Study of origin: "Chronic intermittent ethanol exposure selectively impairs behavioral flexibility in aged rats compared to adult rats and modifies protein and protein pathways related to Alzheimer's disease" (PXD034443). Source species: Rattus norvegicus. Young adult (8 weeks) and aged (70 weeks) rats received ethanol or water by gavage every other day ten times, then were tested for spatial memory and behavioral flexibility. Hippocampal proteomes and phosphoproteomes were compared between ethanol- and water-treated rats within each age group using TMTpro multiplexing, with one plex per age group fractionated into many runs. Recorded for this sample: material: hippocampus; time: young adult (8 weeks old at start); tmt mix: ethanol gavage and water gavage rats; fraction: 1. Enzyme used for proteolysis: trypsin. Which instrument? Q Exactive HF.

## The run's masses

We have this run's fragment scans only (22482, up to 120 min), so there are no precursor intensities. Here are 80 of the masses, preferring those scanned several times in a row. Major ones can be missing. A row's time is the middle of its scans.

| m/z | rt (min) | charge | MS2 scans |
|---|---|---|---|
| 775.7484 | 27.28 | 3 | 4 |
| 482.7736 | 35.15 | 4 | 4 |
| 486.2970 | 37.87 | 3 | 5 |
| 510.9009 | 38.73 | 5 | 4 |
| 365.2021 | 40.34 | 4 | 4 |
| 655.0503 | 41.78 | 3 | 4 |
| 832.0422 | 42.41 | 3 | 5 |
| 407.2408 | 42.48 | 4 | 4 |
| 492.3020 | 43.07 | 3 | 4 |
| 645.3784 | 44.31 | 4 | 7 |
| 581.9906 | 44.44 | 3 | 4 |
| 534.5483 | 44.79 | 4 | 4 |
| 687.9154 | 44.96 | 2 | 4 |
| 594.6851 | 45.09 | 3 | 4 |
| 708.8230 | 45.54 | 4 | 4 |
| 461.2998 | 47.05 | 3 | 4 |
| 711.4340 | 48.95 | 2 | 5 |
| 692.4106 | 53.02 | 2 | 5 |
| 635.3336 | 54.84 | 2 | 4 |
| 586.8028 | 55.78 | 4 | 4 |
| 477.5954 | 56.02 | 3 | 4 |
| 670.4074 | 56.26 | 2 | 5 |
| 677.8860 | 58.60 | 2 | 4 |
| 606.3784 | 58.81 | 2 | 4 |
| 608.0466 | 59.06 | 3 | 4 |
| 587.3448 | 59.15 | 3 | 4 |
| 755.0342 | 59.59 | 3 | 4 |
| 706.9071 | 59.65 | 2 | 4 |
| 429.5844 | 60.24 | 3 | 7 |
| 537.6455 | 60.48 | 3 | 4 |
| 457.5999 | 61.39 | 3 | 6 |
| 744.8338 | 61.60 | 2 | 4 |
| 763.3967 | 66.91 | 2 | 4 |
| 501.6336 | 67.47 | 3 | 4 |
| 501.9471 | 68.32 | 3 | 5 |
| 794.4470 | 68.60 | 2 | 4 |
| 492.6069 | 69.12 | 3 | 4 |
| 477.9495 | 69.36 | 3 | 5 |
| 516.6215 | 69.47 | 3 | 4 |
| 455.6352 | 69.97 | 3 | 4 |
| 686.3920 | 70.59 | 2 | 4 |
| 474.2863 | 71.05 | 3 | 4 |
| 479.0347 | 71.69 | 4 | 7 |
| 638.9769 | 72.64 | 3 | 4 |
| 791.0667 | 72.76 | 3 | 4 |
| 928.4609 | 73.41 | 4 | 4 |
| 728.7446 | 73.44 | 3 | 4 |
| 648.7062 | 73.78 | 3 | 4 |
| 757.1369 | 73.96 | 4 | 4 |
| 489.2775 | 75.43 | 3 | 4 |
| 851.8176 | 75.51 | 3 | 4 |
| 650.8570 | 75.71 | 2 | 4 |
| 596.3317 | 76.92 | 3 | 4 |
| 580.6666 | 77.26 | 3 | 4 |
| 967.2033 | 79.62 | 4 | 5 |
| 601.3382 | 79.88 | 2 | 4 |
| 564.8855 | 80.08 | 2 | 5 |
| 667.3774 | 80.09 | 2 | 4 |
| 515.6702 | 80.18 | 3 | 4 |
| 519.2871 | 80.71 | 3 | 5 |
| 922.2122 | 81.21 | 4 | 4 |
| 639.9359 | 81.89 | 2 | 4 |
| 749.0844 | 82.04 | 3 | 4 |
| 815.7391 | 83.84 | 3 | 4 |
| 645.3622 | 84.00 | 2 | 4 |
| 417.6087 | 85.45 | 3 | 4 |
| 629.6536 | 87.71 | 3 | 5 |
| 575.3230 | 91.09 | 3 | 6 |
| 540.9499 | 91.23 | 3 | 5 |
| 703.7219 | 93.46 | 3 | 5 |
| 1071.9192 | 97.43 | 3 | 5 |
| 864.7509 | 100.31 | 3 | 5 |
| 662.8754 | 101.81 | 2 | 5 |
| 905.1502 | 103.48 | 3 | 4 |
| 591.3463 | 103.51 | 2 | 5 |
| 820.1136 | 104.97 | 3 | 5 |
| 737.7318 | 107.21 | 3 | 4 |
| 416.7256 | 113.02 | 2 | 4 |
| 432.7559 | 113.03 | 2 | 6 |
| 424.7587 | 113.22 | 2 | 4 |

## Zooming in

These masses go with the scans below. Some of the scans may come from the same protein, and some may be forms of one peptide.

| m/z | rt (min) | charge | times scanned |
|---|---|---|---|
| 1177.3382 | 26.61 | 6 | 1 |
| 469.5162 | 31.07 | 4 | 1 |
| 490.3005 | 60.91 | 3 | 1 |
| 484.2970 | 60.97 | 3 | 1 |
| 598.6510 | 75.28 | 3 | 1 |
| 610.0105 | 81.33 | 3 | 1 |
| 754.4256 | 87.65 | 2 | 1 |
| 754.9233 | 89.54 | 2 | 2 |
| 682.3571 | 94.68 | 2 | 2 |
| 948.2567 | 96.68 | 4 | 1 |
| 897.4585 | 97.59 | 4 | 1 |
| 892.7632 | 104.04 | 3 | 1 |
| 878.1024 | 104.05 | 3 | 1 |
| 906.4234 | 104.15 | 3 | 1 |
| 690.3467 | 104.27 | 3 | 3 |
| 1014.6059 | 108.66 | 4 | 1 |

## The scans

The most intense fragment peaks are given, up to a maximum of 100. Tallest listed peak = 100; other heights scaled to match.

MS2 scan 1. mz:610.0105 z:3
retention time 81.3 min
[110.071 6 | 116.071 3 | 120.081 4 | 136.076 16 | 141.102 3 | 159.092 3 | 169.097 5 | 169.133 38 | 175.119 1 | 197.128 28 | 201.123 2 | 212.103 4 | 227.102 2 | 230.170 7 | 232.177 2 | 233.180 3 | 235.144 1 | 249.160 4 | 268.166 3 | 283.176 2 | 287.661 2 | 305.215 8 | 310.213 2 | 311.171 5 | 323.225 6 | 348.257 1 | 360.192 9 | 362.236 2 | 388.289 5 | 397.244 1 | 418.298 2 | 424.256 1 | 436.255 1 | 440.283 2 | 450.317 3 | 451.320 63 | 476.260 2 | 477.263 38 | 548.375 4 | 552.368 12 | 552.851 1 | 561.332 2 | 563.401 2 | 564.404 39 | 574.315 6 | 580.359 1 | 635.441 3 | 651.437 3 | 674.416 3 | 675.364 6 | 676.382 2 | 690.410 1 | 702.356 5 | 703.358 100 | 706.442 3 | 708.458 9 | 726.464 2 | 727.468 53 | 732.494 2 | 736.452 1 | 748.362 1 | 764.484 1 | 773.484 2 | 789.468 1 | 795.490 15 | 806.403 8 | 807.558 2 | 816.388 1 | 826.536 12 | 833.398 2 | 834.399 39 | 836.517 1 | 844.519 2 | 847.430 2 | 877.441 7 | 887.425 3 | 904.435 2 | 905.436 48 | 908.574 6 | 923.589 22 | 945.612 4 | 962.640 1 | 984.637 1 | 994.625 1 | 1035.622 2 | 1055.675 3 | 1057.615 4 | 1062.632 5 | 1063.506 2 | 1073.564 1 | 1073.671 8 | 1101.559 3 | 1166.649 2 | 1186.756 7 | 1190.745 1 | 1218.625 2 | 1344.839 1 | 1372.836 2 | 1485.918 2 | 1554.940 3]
Interpretation: [TMTpro]-GDPEMAPVYLK[TMTpro] [very strong]
Protein: E3 ubiquitin-protein ligase (Hectd1, D3ZLS5)
Assigned peaks: y1 (451.320), y2 (564.404), y3 (727.468), y4 (826.536), y5 (923.589), y6 (994.625), y9++ (676.382), b1 (362.236), b2 (477.263), b3 (574.315), b4 (703.358), b5 (834.399), b6 (905.436), b8 (1101.559), b5-H2O (816.388), b6-H2O (887.425), a4 (675.364), a5 (806.403), a6 (877.441), a8 (1073.564), int. AP-CO (141.102), int. AP (169.097), int. PV-CO (169.133), int. PV (197.128), int. PE (227.102), int. APV (268.166), int. PVY (360.192), immonium Y (136.076), cleaved tag (305.215)

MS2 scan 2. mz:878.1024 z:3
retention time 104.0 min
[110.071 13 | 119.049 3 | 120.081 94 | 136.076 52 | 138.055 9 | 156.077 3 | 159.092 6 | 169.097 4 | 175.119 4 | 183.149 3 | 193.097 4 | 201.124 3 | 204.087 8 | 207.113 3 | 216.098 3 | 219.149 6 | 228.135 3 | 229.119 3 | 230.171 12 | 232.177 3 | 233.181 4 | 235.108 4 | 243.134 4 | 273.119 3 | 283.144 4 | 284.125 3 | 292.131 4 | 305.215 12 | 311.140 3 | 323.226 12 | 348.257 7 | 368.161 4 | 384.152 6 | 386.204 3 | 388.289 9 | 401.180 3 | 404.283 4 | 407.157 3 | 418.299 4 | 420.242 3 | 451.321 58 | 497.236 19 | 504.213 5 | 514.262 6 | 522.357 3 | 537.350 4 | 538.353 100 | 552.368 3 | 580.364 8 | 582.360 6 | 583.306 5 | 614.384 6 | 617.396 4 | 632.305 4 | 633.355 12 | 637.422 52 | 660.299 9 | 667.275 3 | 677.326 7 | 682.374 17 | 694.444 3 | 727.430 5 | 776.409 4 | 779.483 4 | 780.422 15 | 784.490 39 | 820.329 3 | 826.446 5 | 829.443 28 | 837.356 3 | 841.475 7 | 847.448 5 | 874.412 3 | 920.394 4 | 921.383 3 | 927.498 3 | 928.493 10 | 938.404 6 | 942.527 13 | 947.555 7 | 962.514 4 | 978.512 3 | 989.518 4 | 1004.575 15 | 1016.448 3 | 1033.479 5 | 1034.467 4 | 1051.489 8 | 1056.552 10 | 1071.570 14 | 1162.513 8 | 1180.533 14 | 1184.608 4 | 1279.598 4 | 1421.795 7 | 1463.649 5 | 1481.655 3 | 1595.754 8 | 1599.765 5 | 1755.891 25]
Interpretation: QSANLYC[Carbamidomethyl]TLEVDSFGYFVSK[TMTpro] [very strong]
Protein: Active breakpoint cluster region-related protein (Abr, A0A0G2JTR4)
Assigned peaks: y1 (451.321), y2 (538.353), y3 (637.422), y4 (784.490), y5 (947.555), y6 (1004.575), b2 (216.098), b4 (401.180), b5 (514.262), b6 (677.326), b7 (837.356), b8 (938.404), b9 (1051.489), b10 (1180.533), b11 (1279.598), b13 (1481.655), b4-NH3 (384.152), b5-NH3 (497.236), b6-NH3 (660.299), b7-NH3 (820.329), b8-H2O (920.394), b8-NH3 (921.383), b9-H2O (1033.479), b9-NH3 (1034.467), b10-H2O (1162.513), b13-H2O (1463.649), int. EV-CO (201.124), int. SF-CO (207.113), int. NL (228.135), int. EV (229.119), int. SF (235.108), int. LE (243.134), int. SAN (273.119), int. YF-CO (283.144), int. SFG (292.131), int. YF (311.140), int. FGY (368.161), int. SANL (386.204), int. DSFG (407.157), int. C[Carbamidomethyl]TLE (504.213), immonium F (120.081), immonium Y (136.076), cleaved tag (305.215)

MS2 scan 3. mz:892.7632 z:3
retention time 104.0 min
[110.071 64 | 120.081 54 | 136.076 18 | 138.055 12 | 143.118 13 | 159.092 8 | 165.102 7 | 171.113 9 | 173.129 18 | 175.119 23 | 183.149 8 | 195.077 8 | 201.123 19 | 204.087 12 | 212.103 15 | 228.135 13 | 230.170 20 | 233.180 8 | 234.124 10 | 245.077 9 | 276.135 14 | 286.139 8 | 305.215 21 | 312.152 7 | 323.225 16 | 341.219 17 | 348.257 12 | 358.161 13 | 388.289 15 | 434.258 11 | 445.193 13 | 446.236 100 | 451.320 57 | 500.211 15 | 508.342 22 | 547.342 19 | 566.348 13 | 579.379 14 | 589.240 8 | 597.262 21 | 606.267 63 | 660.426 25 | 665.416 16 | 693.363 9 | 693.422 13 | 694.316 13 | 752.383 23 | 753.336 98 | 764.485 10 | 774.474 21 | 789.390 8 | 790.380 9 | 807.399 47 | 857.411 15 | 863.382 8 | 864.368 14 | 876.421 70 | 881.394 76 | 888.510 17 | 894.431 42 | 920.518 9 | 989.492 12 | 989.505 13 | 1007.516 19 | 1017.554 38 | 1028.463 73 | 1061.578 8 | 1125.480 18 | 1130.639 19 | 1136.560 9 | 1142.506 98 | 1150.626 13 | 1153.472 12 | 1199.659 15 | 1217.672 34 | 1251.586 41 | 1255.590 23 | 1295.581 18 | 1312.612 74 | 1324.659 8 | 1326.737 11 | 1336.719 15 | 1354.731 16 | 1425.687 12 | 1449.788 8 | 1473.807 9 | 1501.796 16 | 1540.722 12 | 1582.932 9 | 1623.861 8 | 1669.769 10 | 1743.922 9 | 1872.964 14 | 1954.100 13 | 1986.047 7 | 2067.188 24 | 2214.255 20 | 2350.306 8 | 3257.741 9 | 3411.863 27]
Interpretation: NPSGSGPPLSIEDLGLNFQFC[Carbamidomethyl]PSSR [strong]; else PNSGSGPPLSIEDLGLNFQFC[Carbamidomethyl]PSSR [very weak]
Two adjacent residues could be the other way round.
Protein: E3 ubiquitin-protein ligase (Hectd1, D3ZLS5)
Assigned peaks (first sequence): y1 (175.119), y4 (446.236), y5 (606.267), y6 (753.336), y7 (881.394), y8 (1028.463), y9 (1142.506), y10 (1255.590), y11 (1312.612), y12 (1425.687), y13 (1540.722), y14 (1669.769), b2 (212.103), b6 (500.211), b7 (597.262), b8 (694.316), b9 (807.399), b10 (894.431), b11 (1007.516), b12 (1136.560), b13 (1251.586), y5-NH3 (589.240), y7-H2O (863.382), y7-NH3 (864.368), y9-NH3 (1125.480), y11-NH3 (1295.581), b2-NH3 (195.077), b9-H2O (789.390), b9-NH3 (790.380), b10-H2O (876.421), b11-H2O (989.505), int. LG-CO (143.118), int. LG (171.113), int. LS-CO (173.129), int. LS (201.123), int. LN (228.135), int. ED (245.077), int. FQ (276.135), int. DLG (286.139), int. IED (358.161), int. SIED (445.193), immonium F (120.081)

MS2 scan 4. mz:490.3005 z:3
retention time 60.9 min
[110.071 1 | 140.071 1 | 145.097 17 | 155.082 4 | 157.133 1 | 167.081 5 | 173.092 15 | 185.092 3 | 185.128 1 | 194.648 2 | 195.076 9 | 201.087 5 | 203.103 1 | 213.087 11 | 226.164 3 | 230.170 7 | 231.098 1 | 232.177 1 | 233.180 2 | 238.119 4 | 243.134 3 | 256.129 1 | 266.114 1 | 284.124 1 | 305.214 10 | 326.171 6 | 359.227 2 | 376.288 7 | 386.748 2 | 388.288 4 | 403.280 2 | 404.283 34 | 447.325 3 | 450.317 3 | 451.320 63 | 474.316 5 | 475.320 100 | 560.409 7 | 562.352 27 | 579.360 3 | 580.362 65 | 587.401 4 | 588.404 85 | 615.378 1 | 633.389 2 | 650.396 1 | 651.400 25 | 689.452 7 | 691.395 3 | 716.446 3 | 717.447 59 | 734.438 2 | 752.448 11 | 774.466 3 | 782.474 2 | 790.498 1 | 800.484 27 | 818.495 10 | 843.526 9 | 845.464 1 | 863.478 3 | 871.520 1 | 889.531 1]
Interpretation: [TMTpro]-VALETAEK[TMTpro] [very strong]
Protein: Active breakpoint cluster region-related protein (Abr, A0A0G2JTR4)
Assigned peaks: y1 (451.320), y1++ (226.164), y2 (580.362), y3 (651.400), y4 (752.448), b1 (404.283), b2 (475.320), b3 (588.404), b4 (717.447), b5 (818.495), b6 (889.531), y2-H2O (562.352), y3-H2O (633.389), y4-H2O (734.438), y5-H2O (863.478), b5-H2O (800.484), b6-H2O (871.520), a1 (376.288), a2 (447.325), a3 (560.409), a4 (689.452), a5 (790.498), int. TA-CO (145.097), int. TA-H2O (155.082), int. AL-CO (157.133), int. TA (173.092), int. AL (185.128), int. AE (201.087), int. ET-CO (203.103), int. ET-H2O (213.087), int. ET (231.098), int. LE (243.134), cleaved tag (305.214)

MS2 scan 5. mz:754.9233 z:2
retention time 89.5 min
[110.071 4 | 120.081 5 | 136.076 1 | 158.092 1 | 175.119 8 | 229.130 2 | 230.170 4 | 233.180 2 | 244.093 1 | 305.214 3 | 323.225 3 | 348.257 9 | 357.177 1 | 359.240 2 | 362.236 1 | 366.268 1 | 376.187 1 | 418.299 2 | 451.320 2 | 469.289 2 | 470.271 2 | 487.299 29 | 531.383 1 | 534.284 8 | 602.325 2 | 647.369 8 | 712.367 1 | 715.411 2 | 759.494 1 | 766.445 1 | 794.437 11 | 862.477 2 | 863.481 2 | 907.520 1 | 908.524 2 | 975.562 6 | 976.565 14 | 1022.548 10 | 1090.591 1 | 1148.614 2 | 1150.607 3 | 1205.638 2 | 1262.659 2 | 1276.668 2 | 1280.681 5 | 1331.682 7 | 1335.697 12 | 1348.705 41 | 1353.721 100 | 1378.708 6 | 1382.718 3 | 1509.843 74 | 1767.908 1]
Interpretation: [TMTpro]-GGDIFLDQLAR [very strong]
Protein: E3 ubiquitin-protein ligase (Hectd1, D3ZLS5)
Assigned peaks: y1 (175.119), y3 (359.240), y4 (487.299), y5 (602.325), y6 (715.411), y7 (862.477), y8 (975.562), y9 (1090.591), b1 (362.236), b3 (534.284), b4 (647.369), b5 (794.437), b6 (907.520), b7 (1022.548), b8 (1150.607), y1-NH3 (158.092), y2-NH3 (229.130), y4-H2O (469.289), y4-NH3 (470.271), a5 (766.445), int. LDQ (357.177), int. DIF (376.187), immonium F (120.081), cleaved tag (305.214)

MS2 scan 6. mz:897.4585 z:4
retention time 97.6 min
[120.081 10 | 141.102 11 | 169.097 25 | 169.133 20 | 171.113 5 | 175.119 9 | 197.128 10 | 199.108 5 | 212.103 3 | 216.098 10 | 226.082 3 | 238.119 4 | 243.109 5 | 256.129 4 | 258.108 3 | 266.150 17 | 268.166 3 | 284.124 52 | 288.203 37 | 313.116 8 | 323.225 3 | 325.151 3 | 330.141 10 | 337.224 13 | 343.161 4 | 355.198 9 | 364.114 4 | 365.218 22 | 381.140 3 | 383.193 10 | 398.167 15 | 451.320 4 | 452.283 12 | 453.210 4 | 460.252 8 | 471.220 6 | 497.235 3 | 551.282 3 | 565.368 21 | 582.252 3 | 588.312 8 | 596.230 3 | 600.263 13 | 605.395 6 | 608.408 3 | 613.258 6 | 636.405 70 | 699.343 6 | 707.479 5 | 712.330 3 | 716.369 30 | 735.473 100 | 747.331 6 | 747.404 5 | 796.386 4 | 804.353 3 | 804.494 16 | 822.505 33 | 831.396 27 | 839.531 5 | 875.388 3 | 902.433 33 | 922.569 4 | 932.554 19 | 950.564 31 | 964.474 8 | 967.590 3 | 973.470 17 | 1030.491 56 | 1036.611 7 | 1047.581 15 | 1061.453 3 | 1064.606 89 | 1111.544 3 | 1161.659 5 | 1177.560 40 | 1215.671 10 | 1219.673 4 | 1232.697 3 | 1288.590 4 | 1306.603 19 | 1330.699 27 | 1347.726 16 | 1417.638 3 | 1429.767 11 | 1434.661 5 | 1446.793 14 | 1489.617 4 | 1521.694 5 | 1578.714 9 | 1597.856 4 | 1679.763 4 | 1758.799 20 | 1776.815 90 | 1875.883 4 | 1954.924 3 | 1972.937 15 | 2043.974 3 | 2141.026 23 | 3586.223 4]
Interpretation: [TMTpro]-FLAVSQNPADVPAPVPTGSQEFGAADQQGDLR [very strong]
Protein: Golgin subfamily A member 2 (Golga2, Q62839)
Assigned peaks: y1 (175.119), y2 (288.203), y4 (460.252), y5 (588.312), y6 (716.369), y7 (831.396), y8 (902.433), y9 (973.470), y10 (1030.491), y11 (1177.560), y12 (1306.603), y13 (1434.661), y14 (1521.694), y15 (1578.714), y16 (1679.763), y17 (1776.815), y18 (1875.883), y19 (1972.937), y20 (2043.974), y21 (2141.026), b1 (452.283), b2 (565.368), b3 (636.405), b4 (735.473), b5 (822.505), b6 (950.564), b7 (1064.606), b8 (1161.659), b9 (1232.697), b10 (1347.726), b11 (1446.793), y6-NH3 (699.343), y12-H2O (1288.590), y13-NH3 (1417.638), y17-H2O (1758.799), y19-H2O (1954.924), y22-H2O++ (1111.544), b5-H2O (804.494), b6-H2O (932.554), b7-NH3 (1047.581), b9-NH3 (1215.671), b10-NH3 (1330.699), b11-NH3 (1429.767), b13-NH3 (1597.856), a3 (608.408), a4 (707.479), a6 (922.569), a7 (1036.611), int. PA-CO (141.102), int. PA (169.097), int. VP-CO (169.133), int. AV (171.113), int. VP (197.128), int. PT (199.108), int. NP (212.103), int. SQ (216.098), int. PTG-H2O (238.119), int. QN (243.109), int. PTG (256.129), int. QE (258.108), int. PAP (266.150), int. VPA (268.166), int. PAD (284.124), int. SQN (330.141), int. PTGS (343.161), int. VPTG (355.198), int. VPAP (365.218), int. PADV (383.193), int. NPAD (398.167), int. PTGSQ (471.220), int. PADVPA (551.282), int. PTGSQE (600.263), immonium F (120.081)

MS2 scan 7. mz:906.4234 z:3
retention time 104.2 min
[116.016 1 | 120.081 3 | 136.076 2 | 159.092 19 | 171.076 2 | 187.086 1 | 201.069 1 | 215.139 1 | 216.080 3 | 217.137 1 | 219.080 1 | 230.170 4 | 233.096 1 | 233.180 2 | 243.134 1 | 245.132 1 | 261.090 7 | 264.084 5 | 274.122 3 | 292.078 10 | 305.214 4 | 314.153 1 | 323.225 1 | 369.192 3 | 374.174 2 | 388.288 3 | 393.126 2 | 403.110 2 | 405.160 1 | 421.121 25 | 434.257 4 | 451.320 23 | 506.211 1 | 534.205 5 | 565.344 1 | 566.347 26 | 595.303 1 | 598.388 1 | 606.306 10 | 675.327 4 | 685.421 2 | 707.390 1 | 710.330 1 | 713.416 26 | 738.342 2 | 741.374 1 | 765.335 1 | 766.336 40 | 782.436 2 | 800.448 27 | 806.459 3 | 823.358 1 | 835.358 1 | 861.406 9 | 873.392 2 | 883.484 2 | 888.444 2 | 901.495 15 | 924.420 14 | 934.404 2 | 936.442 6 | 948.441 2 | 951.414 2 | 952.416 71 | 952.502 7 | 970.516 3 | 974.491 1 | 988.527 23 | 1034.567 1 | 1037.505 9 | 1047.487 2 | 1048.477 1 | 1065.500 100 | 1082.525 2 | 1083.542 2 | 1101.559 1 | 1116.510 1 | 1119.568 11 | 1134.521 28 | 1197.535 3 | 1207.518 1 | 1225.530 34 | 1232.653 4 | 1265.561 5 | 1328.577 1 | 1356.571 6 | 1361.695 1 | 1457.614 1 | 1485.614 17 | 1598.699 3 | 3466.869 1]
Interpretation: [TMTpro]-EGDC[Carbamidomethyl]WIC[Carbamidomethyl]MELMSTSFDK[TMTpro] [very strong]
Protein: mitogen-activated protein kinase kinase (Map2k4, A0ABK0L269)
Assigned peaks: y1 (451.320), y2 (566.347), y3 (713.416), y4 (800.448), y5 (901.495), y6 (988.527), y7 (1119.568), y8 (1232.653), y9 (1361.695), b1 (434.257), b3 (606.306), b4 (766.336), b5 (952.416), b6 (1065.500), b7 (1225.530), b8 (1356.571), b9 (1485.614), b10 (1598.699), y4-H2O (782.436), y5-H2O (883.484), y6-H2O (970.516), y7-H2O (1101.559), b5-H2O (934.404), b6-H2O (1047.487), b7-H2O (1207.518), a4 (738.342), a5 (924.420), a6 (1037.505), a7 (1197.535), a8 (1328.577), a9 (1457.614), int. MS-H2O (201.069), int. EL-CO (215.139), int. LM-CO (217.137), int. MS (219.080), int. ME-CO (233.096), int. EL (243.134), int. LM (245.132), int. ME (261.090), int. C[Carbamidomethyl]M-CO (264.084), int. IC[Carbamidomethyl] (274.122), int. C[Carbamidomethyl]M (292.078), int. MEL (374.174), int. C[Carbamidomethyl]ME-H2O (403.110), int. IC[Carbamidomethyl]M (405.160), int. C[Carbamidomethyl]ME (421.121), int. IC[Carbamidomethyl]ME (534.205), immonium F (120.081), immonium W (159.092), cleaved tag (305.214)

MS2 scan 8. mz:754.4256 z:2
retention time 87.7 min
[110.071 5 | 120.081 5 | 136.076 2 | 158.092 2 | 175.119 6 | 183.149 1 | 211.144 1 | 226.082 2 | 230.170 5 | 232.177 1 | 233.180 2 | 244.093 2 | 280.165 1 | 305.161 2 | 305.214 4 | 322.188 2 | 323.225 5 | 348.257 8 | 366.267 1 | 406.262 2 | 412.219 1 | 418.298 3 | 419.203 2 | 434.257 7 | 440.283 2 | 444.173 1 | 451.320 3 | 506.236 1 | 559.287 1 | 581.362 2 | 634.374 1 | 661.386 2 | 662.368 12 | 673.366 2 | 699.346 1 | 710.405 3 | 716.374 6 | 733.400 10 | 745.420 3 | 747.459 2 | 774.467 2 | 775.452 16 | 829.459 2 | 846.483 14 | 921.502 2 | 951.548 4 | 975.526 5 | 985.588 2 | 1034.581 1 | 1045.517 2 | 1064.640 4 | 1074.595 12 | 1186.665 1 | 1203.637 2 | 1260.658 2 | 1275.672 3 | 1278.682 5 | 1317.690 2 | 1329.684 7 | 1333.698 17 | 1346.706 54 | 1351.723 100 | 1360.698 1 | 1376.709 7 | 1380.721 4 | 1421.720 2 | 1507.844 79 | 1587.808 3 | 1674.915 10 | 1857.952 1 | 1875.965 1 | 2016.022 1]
Interpretation: [TMTpro]-EVELPLSNFR [very strong]
Protein: E3 ubiquitin-protein ligase (Hectd1, D3ZLS5)
Assigned peaks: y1 (175.119), y2 (322.188), y6 (733.400), y7 (846.483), y8 (975.526), y9 (1074.595), b1 (434.257), b3 (662.368), b4 (775.452), b6 (985.588), b8 (1186.665), y1-NH3 (158.092), y2-NH3 (305.161), y3-NH3 (419.203), y4-NH3 (506.236), y6-NH3 (716.374), y7-NH3 (829.459), a1 (406.262), a3 (634.374), a4 (747.459), parent-H2O++ (745.420), parent (1507.844), int. PLSN (412.219), int. PLSNF (559.287), immonium F (120.081), cleaved tag (305.214)

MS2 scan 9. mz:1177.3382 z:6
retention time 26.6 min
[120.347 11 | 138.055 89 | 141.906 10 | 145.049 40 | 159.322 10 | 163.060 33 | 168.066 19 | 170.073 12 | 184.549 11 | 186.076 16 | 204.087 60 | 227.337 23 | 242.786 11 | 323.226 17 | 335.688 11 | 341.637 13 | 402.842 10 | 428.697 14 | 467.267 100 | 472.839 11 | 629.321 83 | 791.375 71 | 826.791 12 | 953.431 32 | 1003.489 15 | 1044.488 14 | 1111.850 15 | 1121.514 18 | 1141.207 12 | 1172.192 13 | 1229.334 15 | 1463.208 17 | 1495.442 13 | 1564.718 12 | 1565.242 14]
Interpretation: no reliable match

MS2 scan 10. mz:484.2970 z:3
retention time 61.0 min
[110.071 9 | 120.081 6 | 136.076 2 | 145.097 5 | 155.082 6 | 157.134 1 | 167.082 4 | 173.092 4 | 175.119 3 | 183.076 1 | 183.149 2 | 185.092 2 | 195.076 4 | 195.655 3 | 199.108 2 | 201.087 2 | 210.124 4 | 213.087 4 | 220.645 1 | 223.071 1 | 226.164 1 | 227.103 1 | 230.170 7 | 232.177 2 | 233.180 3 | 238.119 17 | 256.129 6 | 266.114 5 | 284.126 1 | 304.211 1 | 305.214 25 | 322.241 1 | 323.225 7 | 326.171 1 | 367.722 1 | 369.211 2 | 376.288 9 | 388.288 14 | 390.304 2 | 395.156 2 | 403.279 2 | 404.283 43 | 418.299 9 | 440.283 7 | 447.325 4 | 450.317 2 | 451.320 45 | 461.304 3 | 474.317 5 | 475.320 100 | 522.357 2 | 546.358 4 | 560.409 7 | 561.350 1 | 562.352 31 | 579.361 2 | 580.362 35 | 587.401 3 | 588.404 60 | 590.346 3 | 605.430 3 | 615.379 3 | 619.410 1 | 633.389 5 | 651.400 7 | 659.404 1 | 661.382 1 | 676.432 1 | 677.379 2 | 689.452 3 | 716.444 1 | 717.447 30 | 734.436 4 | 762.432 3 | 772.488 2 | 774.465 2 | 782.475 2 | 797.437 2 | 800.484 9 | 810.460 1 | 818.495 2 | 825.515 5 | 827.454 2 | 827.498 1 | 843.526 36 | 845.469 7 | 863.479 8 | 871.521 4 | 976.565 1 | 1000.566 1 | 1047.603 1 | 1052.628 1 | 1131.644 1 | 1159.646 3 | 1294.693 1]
Relative to scan 4, this peptide measures about 18.01 Da lighter. The peaks in common include scan 4's b1, b2, b3, b4, y1, y1++, y2 and y3. Moved by the same mass: that scan's b5 to 800.484, b6 to 871.521, y4 to 734.436.
Interpretation: [TMTpro]-VALET[Dehydrated]AEK[TMTpro] [strong]
Protein: Active breakpoint cluster region-related protein (Abr, A0A0G2JTR4)
Assigned peaks: y1 (451.320), y1++ (226.164), y2 (580.362), y3 (651.400), y4 (734.436), y4++ (367.722), y5 (863.479), y6 (976.565), y7 (1047.603), b1 (404.283), b2 (475.320), b3 (588.404), b4 (717.447), b5 (800.484), b6 (871.521), b7 (1000.566), y2-H2O (562.352), y3-H2O (633.389), y5-H2O (845.469), b5-H2O (782.475), a1 (376.288), a2 (447.325), a3 (560.409), a4 (689.452), a5 (772.488), a6 (843.526), int. T[Dehydrated]A (155.082), int. AE-CO (173.092), int. AE-H2O (183.076), int. ET[Dehydrated]-CO (185.092), int. ET[Dehydrated]-H2O (195.076), int. AE (201.087), int. ET[Dehydrated] (213.087), int. ET[Dehydrated]A-H2O (266.114), int. ET[Dehydrated]A (284.126), int. LET[Dehydrated] (326.171), cleaved tag (305.214)

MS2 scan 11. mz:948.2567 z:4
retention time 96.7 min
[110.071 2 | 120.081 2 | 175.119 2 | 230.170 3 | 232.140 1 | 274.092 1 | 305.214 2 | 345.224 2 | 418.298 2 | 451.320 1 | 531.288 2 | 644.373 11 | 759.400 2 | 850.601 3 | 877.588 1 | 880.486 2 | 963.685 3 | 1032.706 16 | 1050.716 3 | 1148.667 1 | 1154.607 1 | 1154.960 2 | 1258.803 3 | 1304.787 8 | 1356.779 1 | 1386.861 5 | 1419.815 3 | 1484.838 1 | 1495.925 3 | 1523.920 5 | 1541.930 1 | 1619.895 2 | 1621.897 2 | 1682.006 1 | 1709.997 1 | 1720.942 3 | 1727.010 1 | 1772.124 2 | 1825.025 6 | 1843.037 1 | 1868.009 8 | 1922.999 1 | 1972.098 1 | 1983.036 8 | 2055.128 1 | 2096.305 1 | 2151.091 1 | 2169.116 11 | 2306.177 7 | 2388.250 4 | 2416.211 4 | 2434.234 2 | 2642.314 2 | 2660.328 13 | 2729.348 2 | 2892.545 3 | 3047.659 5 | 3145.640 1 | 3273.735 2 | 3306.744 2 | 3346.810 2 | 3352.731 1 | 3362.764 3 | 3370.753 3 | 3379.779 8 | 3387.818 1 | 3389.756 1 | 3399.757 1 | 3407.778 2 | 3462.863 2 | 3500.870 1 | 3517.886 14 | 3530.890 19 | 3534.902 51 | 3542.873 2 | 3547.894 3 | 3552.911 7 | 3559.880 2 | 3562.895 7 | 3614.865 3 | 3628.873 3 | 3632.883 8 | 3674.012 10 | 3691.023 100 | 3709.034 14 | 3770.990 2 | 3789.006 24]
Interpretation: [TMTpro]-LK[TMTpro]IS[Phospho]PEQHWDFTAEDLK[TMTpro]DLGEIGR [very strong]
Protein: mitogen-activated protein kinase kinase (Map2k4, A0ABK0L269)
Assigned peaks: y1 (175.119), y2 (232.140), y3 (345.224), y5 (531.288), y6 (644.373), y7 (759.400), y9 (1304.787), y10 (1419.815), y12 (1619.895), y13 (1720.942), y14 (1868.009), y15 (1983.036), y16 (2169.116), y17 (2306.177), y18 (2434.234), y20 (2660.328), b1 (418.298), b2 (850.601), b3 (963.685), b6 (1356.779), b7 (1484.838), b8 (1621.897), b10 (1922.999), y16-H2O (2151.091), y18-H2O (2416.211), y20-H2O (2642.314), y21-H3PO4 (2729.348), b4-H3PO4 (1032.706), b6-H3PO4 (1258.803), b7-H3PO4 (1386.861), b8-H3PO4 (1523.920), b9-H3PO4 (1709.997), b10-H3PO4 (1825.025), b11-H3PO4 (1972.098), b15-H3PO4 (2388.250), b23-H3PO4 (3517.886), immonium H (110.071), immonium F (120.081), cleaved tag (305.214)

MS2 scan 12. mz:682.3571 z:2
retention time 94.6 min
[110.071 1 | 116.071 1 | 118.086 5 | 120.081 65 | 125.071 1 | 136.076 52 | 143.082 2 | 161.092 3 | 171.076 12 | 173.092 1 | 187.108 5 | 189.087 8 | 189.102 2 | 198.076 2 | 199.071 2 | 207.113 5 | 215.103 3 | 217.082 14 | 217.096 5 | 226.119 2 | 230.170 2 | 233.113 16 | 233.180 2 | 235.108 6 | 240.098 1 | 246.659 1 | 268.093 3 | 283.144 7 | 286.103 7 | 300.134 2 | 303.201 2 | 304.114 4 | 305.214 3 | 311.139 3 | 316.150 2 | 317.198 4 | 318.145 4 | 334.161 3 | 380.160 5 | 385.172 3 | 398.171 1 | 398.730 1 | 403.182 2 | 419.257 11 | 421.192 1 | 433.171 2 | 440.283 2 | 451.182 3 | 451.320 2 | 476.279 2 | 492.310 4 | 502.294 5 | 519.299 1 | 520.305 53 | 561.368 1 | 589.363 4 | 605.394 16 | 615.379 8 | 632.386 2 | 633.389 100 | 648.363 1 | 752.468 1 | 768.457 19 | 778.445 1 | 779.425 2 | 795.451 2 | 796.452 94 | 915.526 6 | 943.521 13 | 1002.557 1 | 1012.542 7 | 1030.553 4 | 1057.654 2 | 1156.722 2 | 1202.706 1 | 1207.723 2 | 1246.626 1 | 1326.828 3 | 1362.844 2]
Interpretation: [TMTpro]-NTLYFSTDV [very strong]
Protein: Active breakpoint cluster region-related protein (Abr, A0A0G2JTR4)
Assigned peaks: y1 (118.086), y2 (233.113), y3 (334.161), y4 (421.192), b1 (419.257), b2 (520.305), b3 (633.389), b4 (796.452), b5 (943.521), b6 (1030.553), b8 (1246.626), y2-H2O (215.103), y3-H2O (316.150), y4-H2O (403.182), b2-H2O (502.294), b3-H2O (615.379), b4-H2O (778.445), b4-NH3 (779.425), b6-H2O (1012.542), a2 (492.310), a3 (605.394), a4 (768.457), a5 (915.526), a6 (1002.557), int. ST-CO (161.092), int. ST-H2O (171.076), int. ST (189.087), int. TD-H2O (199.071), int. FS-CO (207.113), int. TD (217.082), int. FS-H2O (217.096), int. FS (235.108), int. YF-CO (283.144), int. STD-H2O (286.103), int. STD (304.114), int. YF (311.139), int. YFS-H2O (380.160), int. YFS (398.171), int. FSTD (451.182), immonium F (120.081), immonium Y (136.076), cleaved tag (305.214)

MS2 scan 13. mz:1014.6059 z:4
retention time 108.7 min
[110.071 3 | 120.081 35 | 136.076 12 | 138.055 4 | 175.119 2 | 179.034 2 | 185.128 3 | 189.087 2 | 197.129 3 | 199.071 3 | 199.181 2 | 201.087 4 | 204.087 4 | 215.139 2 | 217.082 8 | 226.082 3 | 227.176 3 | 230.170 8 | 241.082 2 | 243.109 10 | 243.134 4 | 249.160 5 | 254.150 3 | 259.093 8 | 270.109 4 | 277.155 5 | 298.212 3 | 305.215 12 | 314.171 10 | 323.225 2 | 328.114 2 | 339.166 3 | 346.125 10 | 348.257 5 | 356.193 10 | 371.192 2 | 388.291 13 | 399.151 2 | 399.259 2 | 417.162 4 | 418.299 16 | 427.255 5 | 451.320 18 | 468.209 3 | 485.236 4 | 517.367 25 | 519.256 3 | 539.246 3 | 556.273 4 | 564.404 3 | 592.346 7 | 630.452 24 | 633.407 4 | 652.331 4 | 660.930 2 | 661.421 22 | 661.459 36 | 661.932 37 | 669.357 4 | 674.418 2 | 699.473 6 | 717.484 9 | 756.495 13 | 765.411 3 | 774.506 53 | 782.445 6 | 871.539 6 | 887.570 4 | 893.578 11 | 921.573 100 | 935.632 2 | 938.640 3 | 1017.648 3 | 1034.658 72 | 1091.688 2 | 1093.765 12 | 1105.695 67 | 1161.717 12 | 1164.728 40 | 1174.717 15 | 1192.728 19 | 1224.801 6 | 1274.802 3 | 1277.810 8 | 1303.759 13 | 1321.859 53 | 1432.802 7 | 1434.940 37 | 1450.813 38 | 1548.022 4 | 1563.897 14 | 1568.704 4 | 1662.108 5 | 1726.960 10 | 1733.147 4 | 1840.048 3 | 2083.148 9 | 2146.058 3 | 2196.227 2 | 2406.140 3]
Interpretation: [TMTpro]-LVLSGFLASEEIYINQLEALLLPMK[TMTpro]PLK[TMTpro] [very strong]
Protein: Active breakpoint cluster region-related protein (Abr, A0A0G2JTR4)
Assigned peaks: y1 (451.320), y2 (564.404), y3 (661.459), y4 (1093.765), y5 (1224.801), y6 (1321.859), y7 (1434.940), y8 (1548.022), b1 (418.299), b2 (517.367), b3 (630.452), b4 (717.484), b5 (774.506), b6 (921.573), b7 (1034.658), b8 (1105.695), b9 (1192.728), b11 (1450.813), b12 (1563.897), b13 (1726.960), b14 (1840.048), b4-H2O (699.473), b5-H2O (756.495), b9-H2O (1174.717), b10-H2O (1303.759), b11-H2O (1432.802), a6 (893.578), a9 (1164.728), int. LA (185.128), int. SE-CO (189.087), int. SE-H2O (199.071), int. LL-CO (199.181), int. EA (201.087), int. EI-CO (215.139), int. SE (217.082), int. LL (227.176), int. EE-H2O (241.082), int. NQ (243.109), int. EI (243.134), int. IY-CO (249.160), int. EE (259.093), int. IY (277.155), int. ALL (298.212), int. LEA (314.171), int. SEE-H2O (328.114), int. SEE (346.125), int. INQ (356.193), int. QLE (371.192), int. ASEE (417.162), int. LEAL (427.255), int. NQLE (485.236), int. YINQ (519.256), int. PMK[TMTpro]PL (871.539), immonium F (120.081), immonium Y (136.076), cleaved tag (305.215)

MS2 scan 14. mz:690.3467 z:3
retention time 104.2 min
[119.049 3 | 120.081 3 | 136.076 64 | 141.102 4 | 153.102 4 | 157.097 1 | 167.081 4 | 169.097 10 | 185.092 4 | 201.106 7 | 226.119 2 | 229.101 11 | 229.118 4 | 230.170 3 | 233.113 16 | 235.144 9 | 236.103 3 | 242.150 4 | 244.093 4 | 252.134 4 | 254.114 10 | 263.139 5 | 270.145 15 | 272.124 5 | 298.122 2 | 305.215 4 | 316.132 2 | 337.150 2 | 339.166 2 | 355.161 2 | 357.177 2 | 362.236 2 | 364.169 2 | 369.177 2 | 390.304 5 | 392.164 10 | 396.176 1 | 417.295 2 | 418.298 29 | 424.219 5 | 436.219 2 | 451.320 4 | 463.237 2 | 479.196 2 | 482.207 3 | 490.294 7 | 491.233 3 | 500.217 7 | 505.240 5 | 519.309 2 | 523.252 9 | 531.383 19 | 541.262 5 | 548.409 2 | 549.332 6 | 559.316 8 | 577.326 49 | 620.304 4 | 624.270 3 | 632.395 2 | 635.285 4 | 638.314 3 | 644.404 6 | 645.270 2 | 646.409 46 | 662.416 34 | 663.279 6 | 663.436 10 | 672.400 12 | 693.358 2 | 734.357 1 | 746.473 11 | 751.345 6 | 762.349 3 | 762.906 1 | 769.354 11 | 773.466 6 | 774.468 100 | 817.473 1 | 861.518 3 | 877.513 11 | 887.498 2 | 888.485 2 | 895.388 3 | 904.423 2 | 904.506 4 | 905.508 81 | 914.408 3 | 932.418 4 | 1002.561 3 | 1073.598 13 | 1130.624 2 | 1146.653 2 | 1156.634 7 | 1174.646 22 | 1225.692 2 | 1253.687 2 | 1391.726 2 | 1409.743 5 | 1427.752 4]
Interpretation: [TMTpro]-ILDQMPATPSSPMYVD [very strong]
Protein: mitogen-activated protein kinase kinase (Map2k4, A0ABK0L269)
Assigned peaks: y2 (233.113), y3 (396.176), y5 (624.270), y8 (895.388), b1 (418.298), b2 (531.383), b3 (646.409), b4 (774.468), b5 (905.508), b6 (1002.561), b7 (1073.598), b8 (1174.646), b5-H2O (887.498), b5-NH3 (888.485), b8-H2O (1156.634), b9-H2O (1253.687), b11-H2O (1427.752), a1 (390.304), a4 (746.473), a5 (877.513), a8 (1146.653), int. PA-CO (141.102), int. PS-CO (157.097), int. PS-H2O (167.081), int. PA (169.097), int. PS (185.092), int. MP-CO (201.106), int. MP (229.101), int. LD (229.118), int. YV-CO (235.144), int. DQ (244.093), int. PAT-H2O (252.134), int. PSS-H2O (254.114), int. YV (263.139), int. PAT (270.145), int. PSS (272.124), int. SPM-H2O (298.122), int. SPM (316.132), int. LDQ (357.177), int. PSSP (369.177), int. PMY (392.164), int. SPMY (479.196), int. PMYV (491.233), int. PSSPM (500.217), int. PATPSS (541.262), int. PSSPMY (663.279), immonium Y (136.076), cleaved tag (305.215)

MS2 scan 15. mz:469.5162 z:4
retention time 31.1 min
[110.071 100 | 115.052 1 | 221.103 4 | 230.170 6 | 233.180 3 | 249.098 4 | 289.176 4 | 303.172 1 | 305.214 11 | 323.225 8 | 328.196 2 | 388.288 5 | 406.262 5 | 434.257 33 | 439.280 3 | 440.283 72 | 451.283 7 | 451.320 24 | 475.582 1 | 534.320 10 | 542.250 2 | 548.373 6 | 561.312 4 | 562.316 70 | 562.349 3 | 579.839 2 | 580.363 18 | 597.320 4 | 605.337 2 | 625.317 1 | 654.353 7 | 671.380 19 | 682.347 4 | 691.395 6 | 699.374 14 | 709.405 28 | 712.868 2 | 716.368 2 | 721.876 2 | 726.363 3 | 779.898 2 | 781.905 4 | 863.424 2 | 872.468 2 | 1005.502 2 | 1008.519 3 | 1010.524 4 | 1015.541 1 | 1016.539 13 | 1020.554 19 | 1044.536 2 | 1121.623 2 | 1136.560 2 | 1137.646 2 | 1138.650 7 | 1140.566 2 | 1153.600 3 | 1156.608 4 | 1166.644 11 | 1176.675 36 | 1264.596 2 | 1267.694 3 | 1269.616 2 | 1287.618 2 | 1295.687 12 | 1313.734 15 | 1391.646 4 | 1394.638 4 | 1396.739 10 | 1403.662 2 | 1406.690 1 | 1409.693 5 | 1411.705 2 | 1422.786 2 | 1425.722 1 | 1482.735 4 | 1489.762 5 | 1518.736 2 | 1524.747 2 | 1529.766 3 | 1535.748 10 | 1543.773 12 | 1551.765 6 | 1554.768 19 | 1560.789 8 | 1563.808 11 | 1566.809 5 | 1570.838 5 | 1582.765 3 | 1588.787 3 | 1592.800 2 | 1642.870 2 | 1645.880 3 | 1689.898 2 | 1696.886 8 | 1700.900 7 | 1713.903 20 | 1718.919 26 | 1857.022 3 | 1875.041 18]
Interpretation: none found

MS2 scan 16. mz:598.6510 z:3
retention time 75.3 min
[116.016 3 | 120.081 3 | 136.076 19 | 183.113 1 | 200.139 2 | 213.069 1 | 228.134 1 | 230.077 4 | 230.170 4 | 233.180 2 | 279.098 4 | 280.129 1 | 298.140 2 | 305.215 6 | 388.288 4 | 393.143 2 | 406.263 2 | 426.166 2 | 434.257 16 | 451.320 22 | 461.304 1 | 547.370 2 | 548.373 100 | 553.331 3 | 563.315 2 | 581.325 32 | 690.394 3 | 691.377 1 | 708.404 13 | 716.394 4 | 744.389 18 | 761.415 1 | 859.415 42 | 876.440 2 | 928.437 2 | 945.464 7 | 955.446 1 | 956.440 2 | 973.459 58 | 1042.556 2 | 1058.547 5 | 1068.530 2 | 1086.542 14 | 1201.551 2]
Interpretation: [TMTpro]-EFYDNLC[Carbamidomethyl]PK[TMTpro] [very strong]
Protein: Active breakpoint cluster region-related protein (Abr, A0A0G2JTR4)
Assigned peaks: y1 (451.320), y2 (548.373), y3 (708.404), b1 (434.257), b2 (581.325), b3 (744.389), b4 (859.415), b5 (973.459), b6 (1086.542), y3-H2O (690.394), y3-NH3 (691.377), b2-H2O (563.315), b5-H2O (955.446), b5-NH3 (956.440), b6-H2O (1068.530), a1 (406.263), a2 (553.331), a3 (716.394), a5 (945.464), a6 (1058.547), int. NL-CO (200.139), int. NL (228.134), int. DN (230.077), int. YD (279.098), int. YDN (393.143), int. FYD (426.166), immonium F (120.081), immonium Y (136.076), cleaved tag (305.215)

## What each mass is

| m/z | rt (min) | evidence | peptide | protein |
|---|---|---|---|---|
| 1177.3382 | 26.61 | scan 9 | unknown | - |
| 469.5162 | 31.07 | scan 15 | unknown | - |
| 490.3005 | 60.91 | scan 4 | [TMTpro]-VALETAEK[TMTpro] | Abr |
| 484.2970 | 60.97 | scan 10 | [TMTpro]-VALET[Dehydrated]AEK[TMTpro] | Abr |
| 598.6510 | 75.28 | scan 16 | [TMTpro]-EFYDNLC[Carbamidomethyl]PK[TMTpro] | Abr |
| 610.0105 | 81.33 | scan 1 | [TMTpro]-GDPEMAPVYLK[TMTpro] | Hectd1 |
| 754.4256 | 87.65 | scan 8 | [TMTpro]-EVELPLSNFR | Hectd1 |
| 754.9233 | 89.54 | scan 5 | [TMTpro]-GGDIFLDQLAR | Hectd1 |
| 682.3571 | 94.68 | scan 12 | [TMTpro]-NTLYFSTDV | Abr |
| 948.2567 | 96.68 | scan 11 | [TMTpro]-LK[TMTpro]IS[Phospho]PEQHWDFTAEDLK[TMTpro]DLGEIGR | Map2k4 |
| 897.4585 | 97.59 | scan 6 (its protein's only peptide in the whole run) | [TMTpro]-FLAVSQNPADVPAPVPTGSQEFGAADQQGDLR | Golga2 (rests on one peptide) |
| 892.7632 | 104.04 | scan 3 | NPSGSGPPLSIEDLGLNFQFC[Carbamidomethyl]PSSR | Hectd1 |
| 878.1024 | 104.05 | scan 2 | QSANLYC[Carbamidomethyl]TLEVDSFGYFVSK[TMTpro] | Abr |
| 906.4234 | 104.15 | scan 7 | [TMTpro]-EGDC[Carbamidomethyl]WIC[Carbamidomethyl]MELMSTSFDK[TMTpro] | Map2k4 |
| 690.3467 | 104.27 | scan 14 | [TMTpro]-ILDQMPATPSSPMYVD | Map2k4 |
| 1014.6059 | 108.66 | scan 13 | [TMTpro]-LVLSGFLASEEIYINQLEALLLPMK[TMTpro]PLK[TMTpro] | Abr |

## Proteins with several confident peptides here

- Scans 1, 3, 5 and 8: 4 peptides of E3 ubiquitin-protein ligase (Hectd1, D3ZLS5). These scans cover residues 512-522, 607-617, 1831-1840 and 2395-2419 of its 2610 residues.
- Scans 2, 4, 10, 12, 13 and 16: 5 peptides of Active breakpoint cluster region-related protein (Abr, A0A0G2JTR4). These scans cover residues 94-121, 152-160, 193-200, 518-537 and 851-859 of its 859 residues.
- Scans 7, 11 and 14: 3 peptides of mitogen-activated protein kinase kinase (Map2k4, A0ABK0L269). These scans cover residues 123-146, 207-223 and 420-435 of its 435 residues.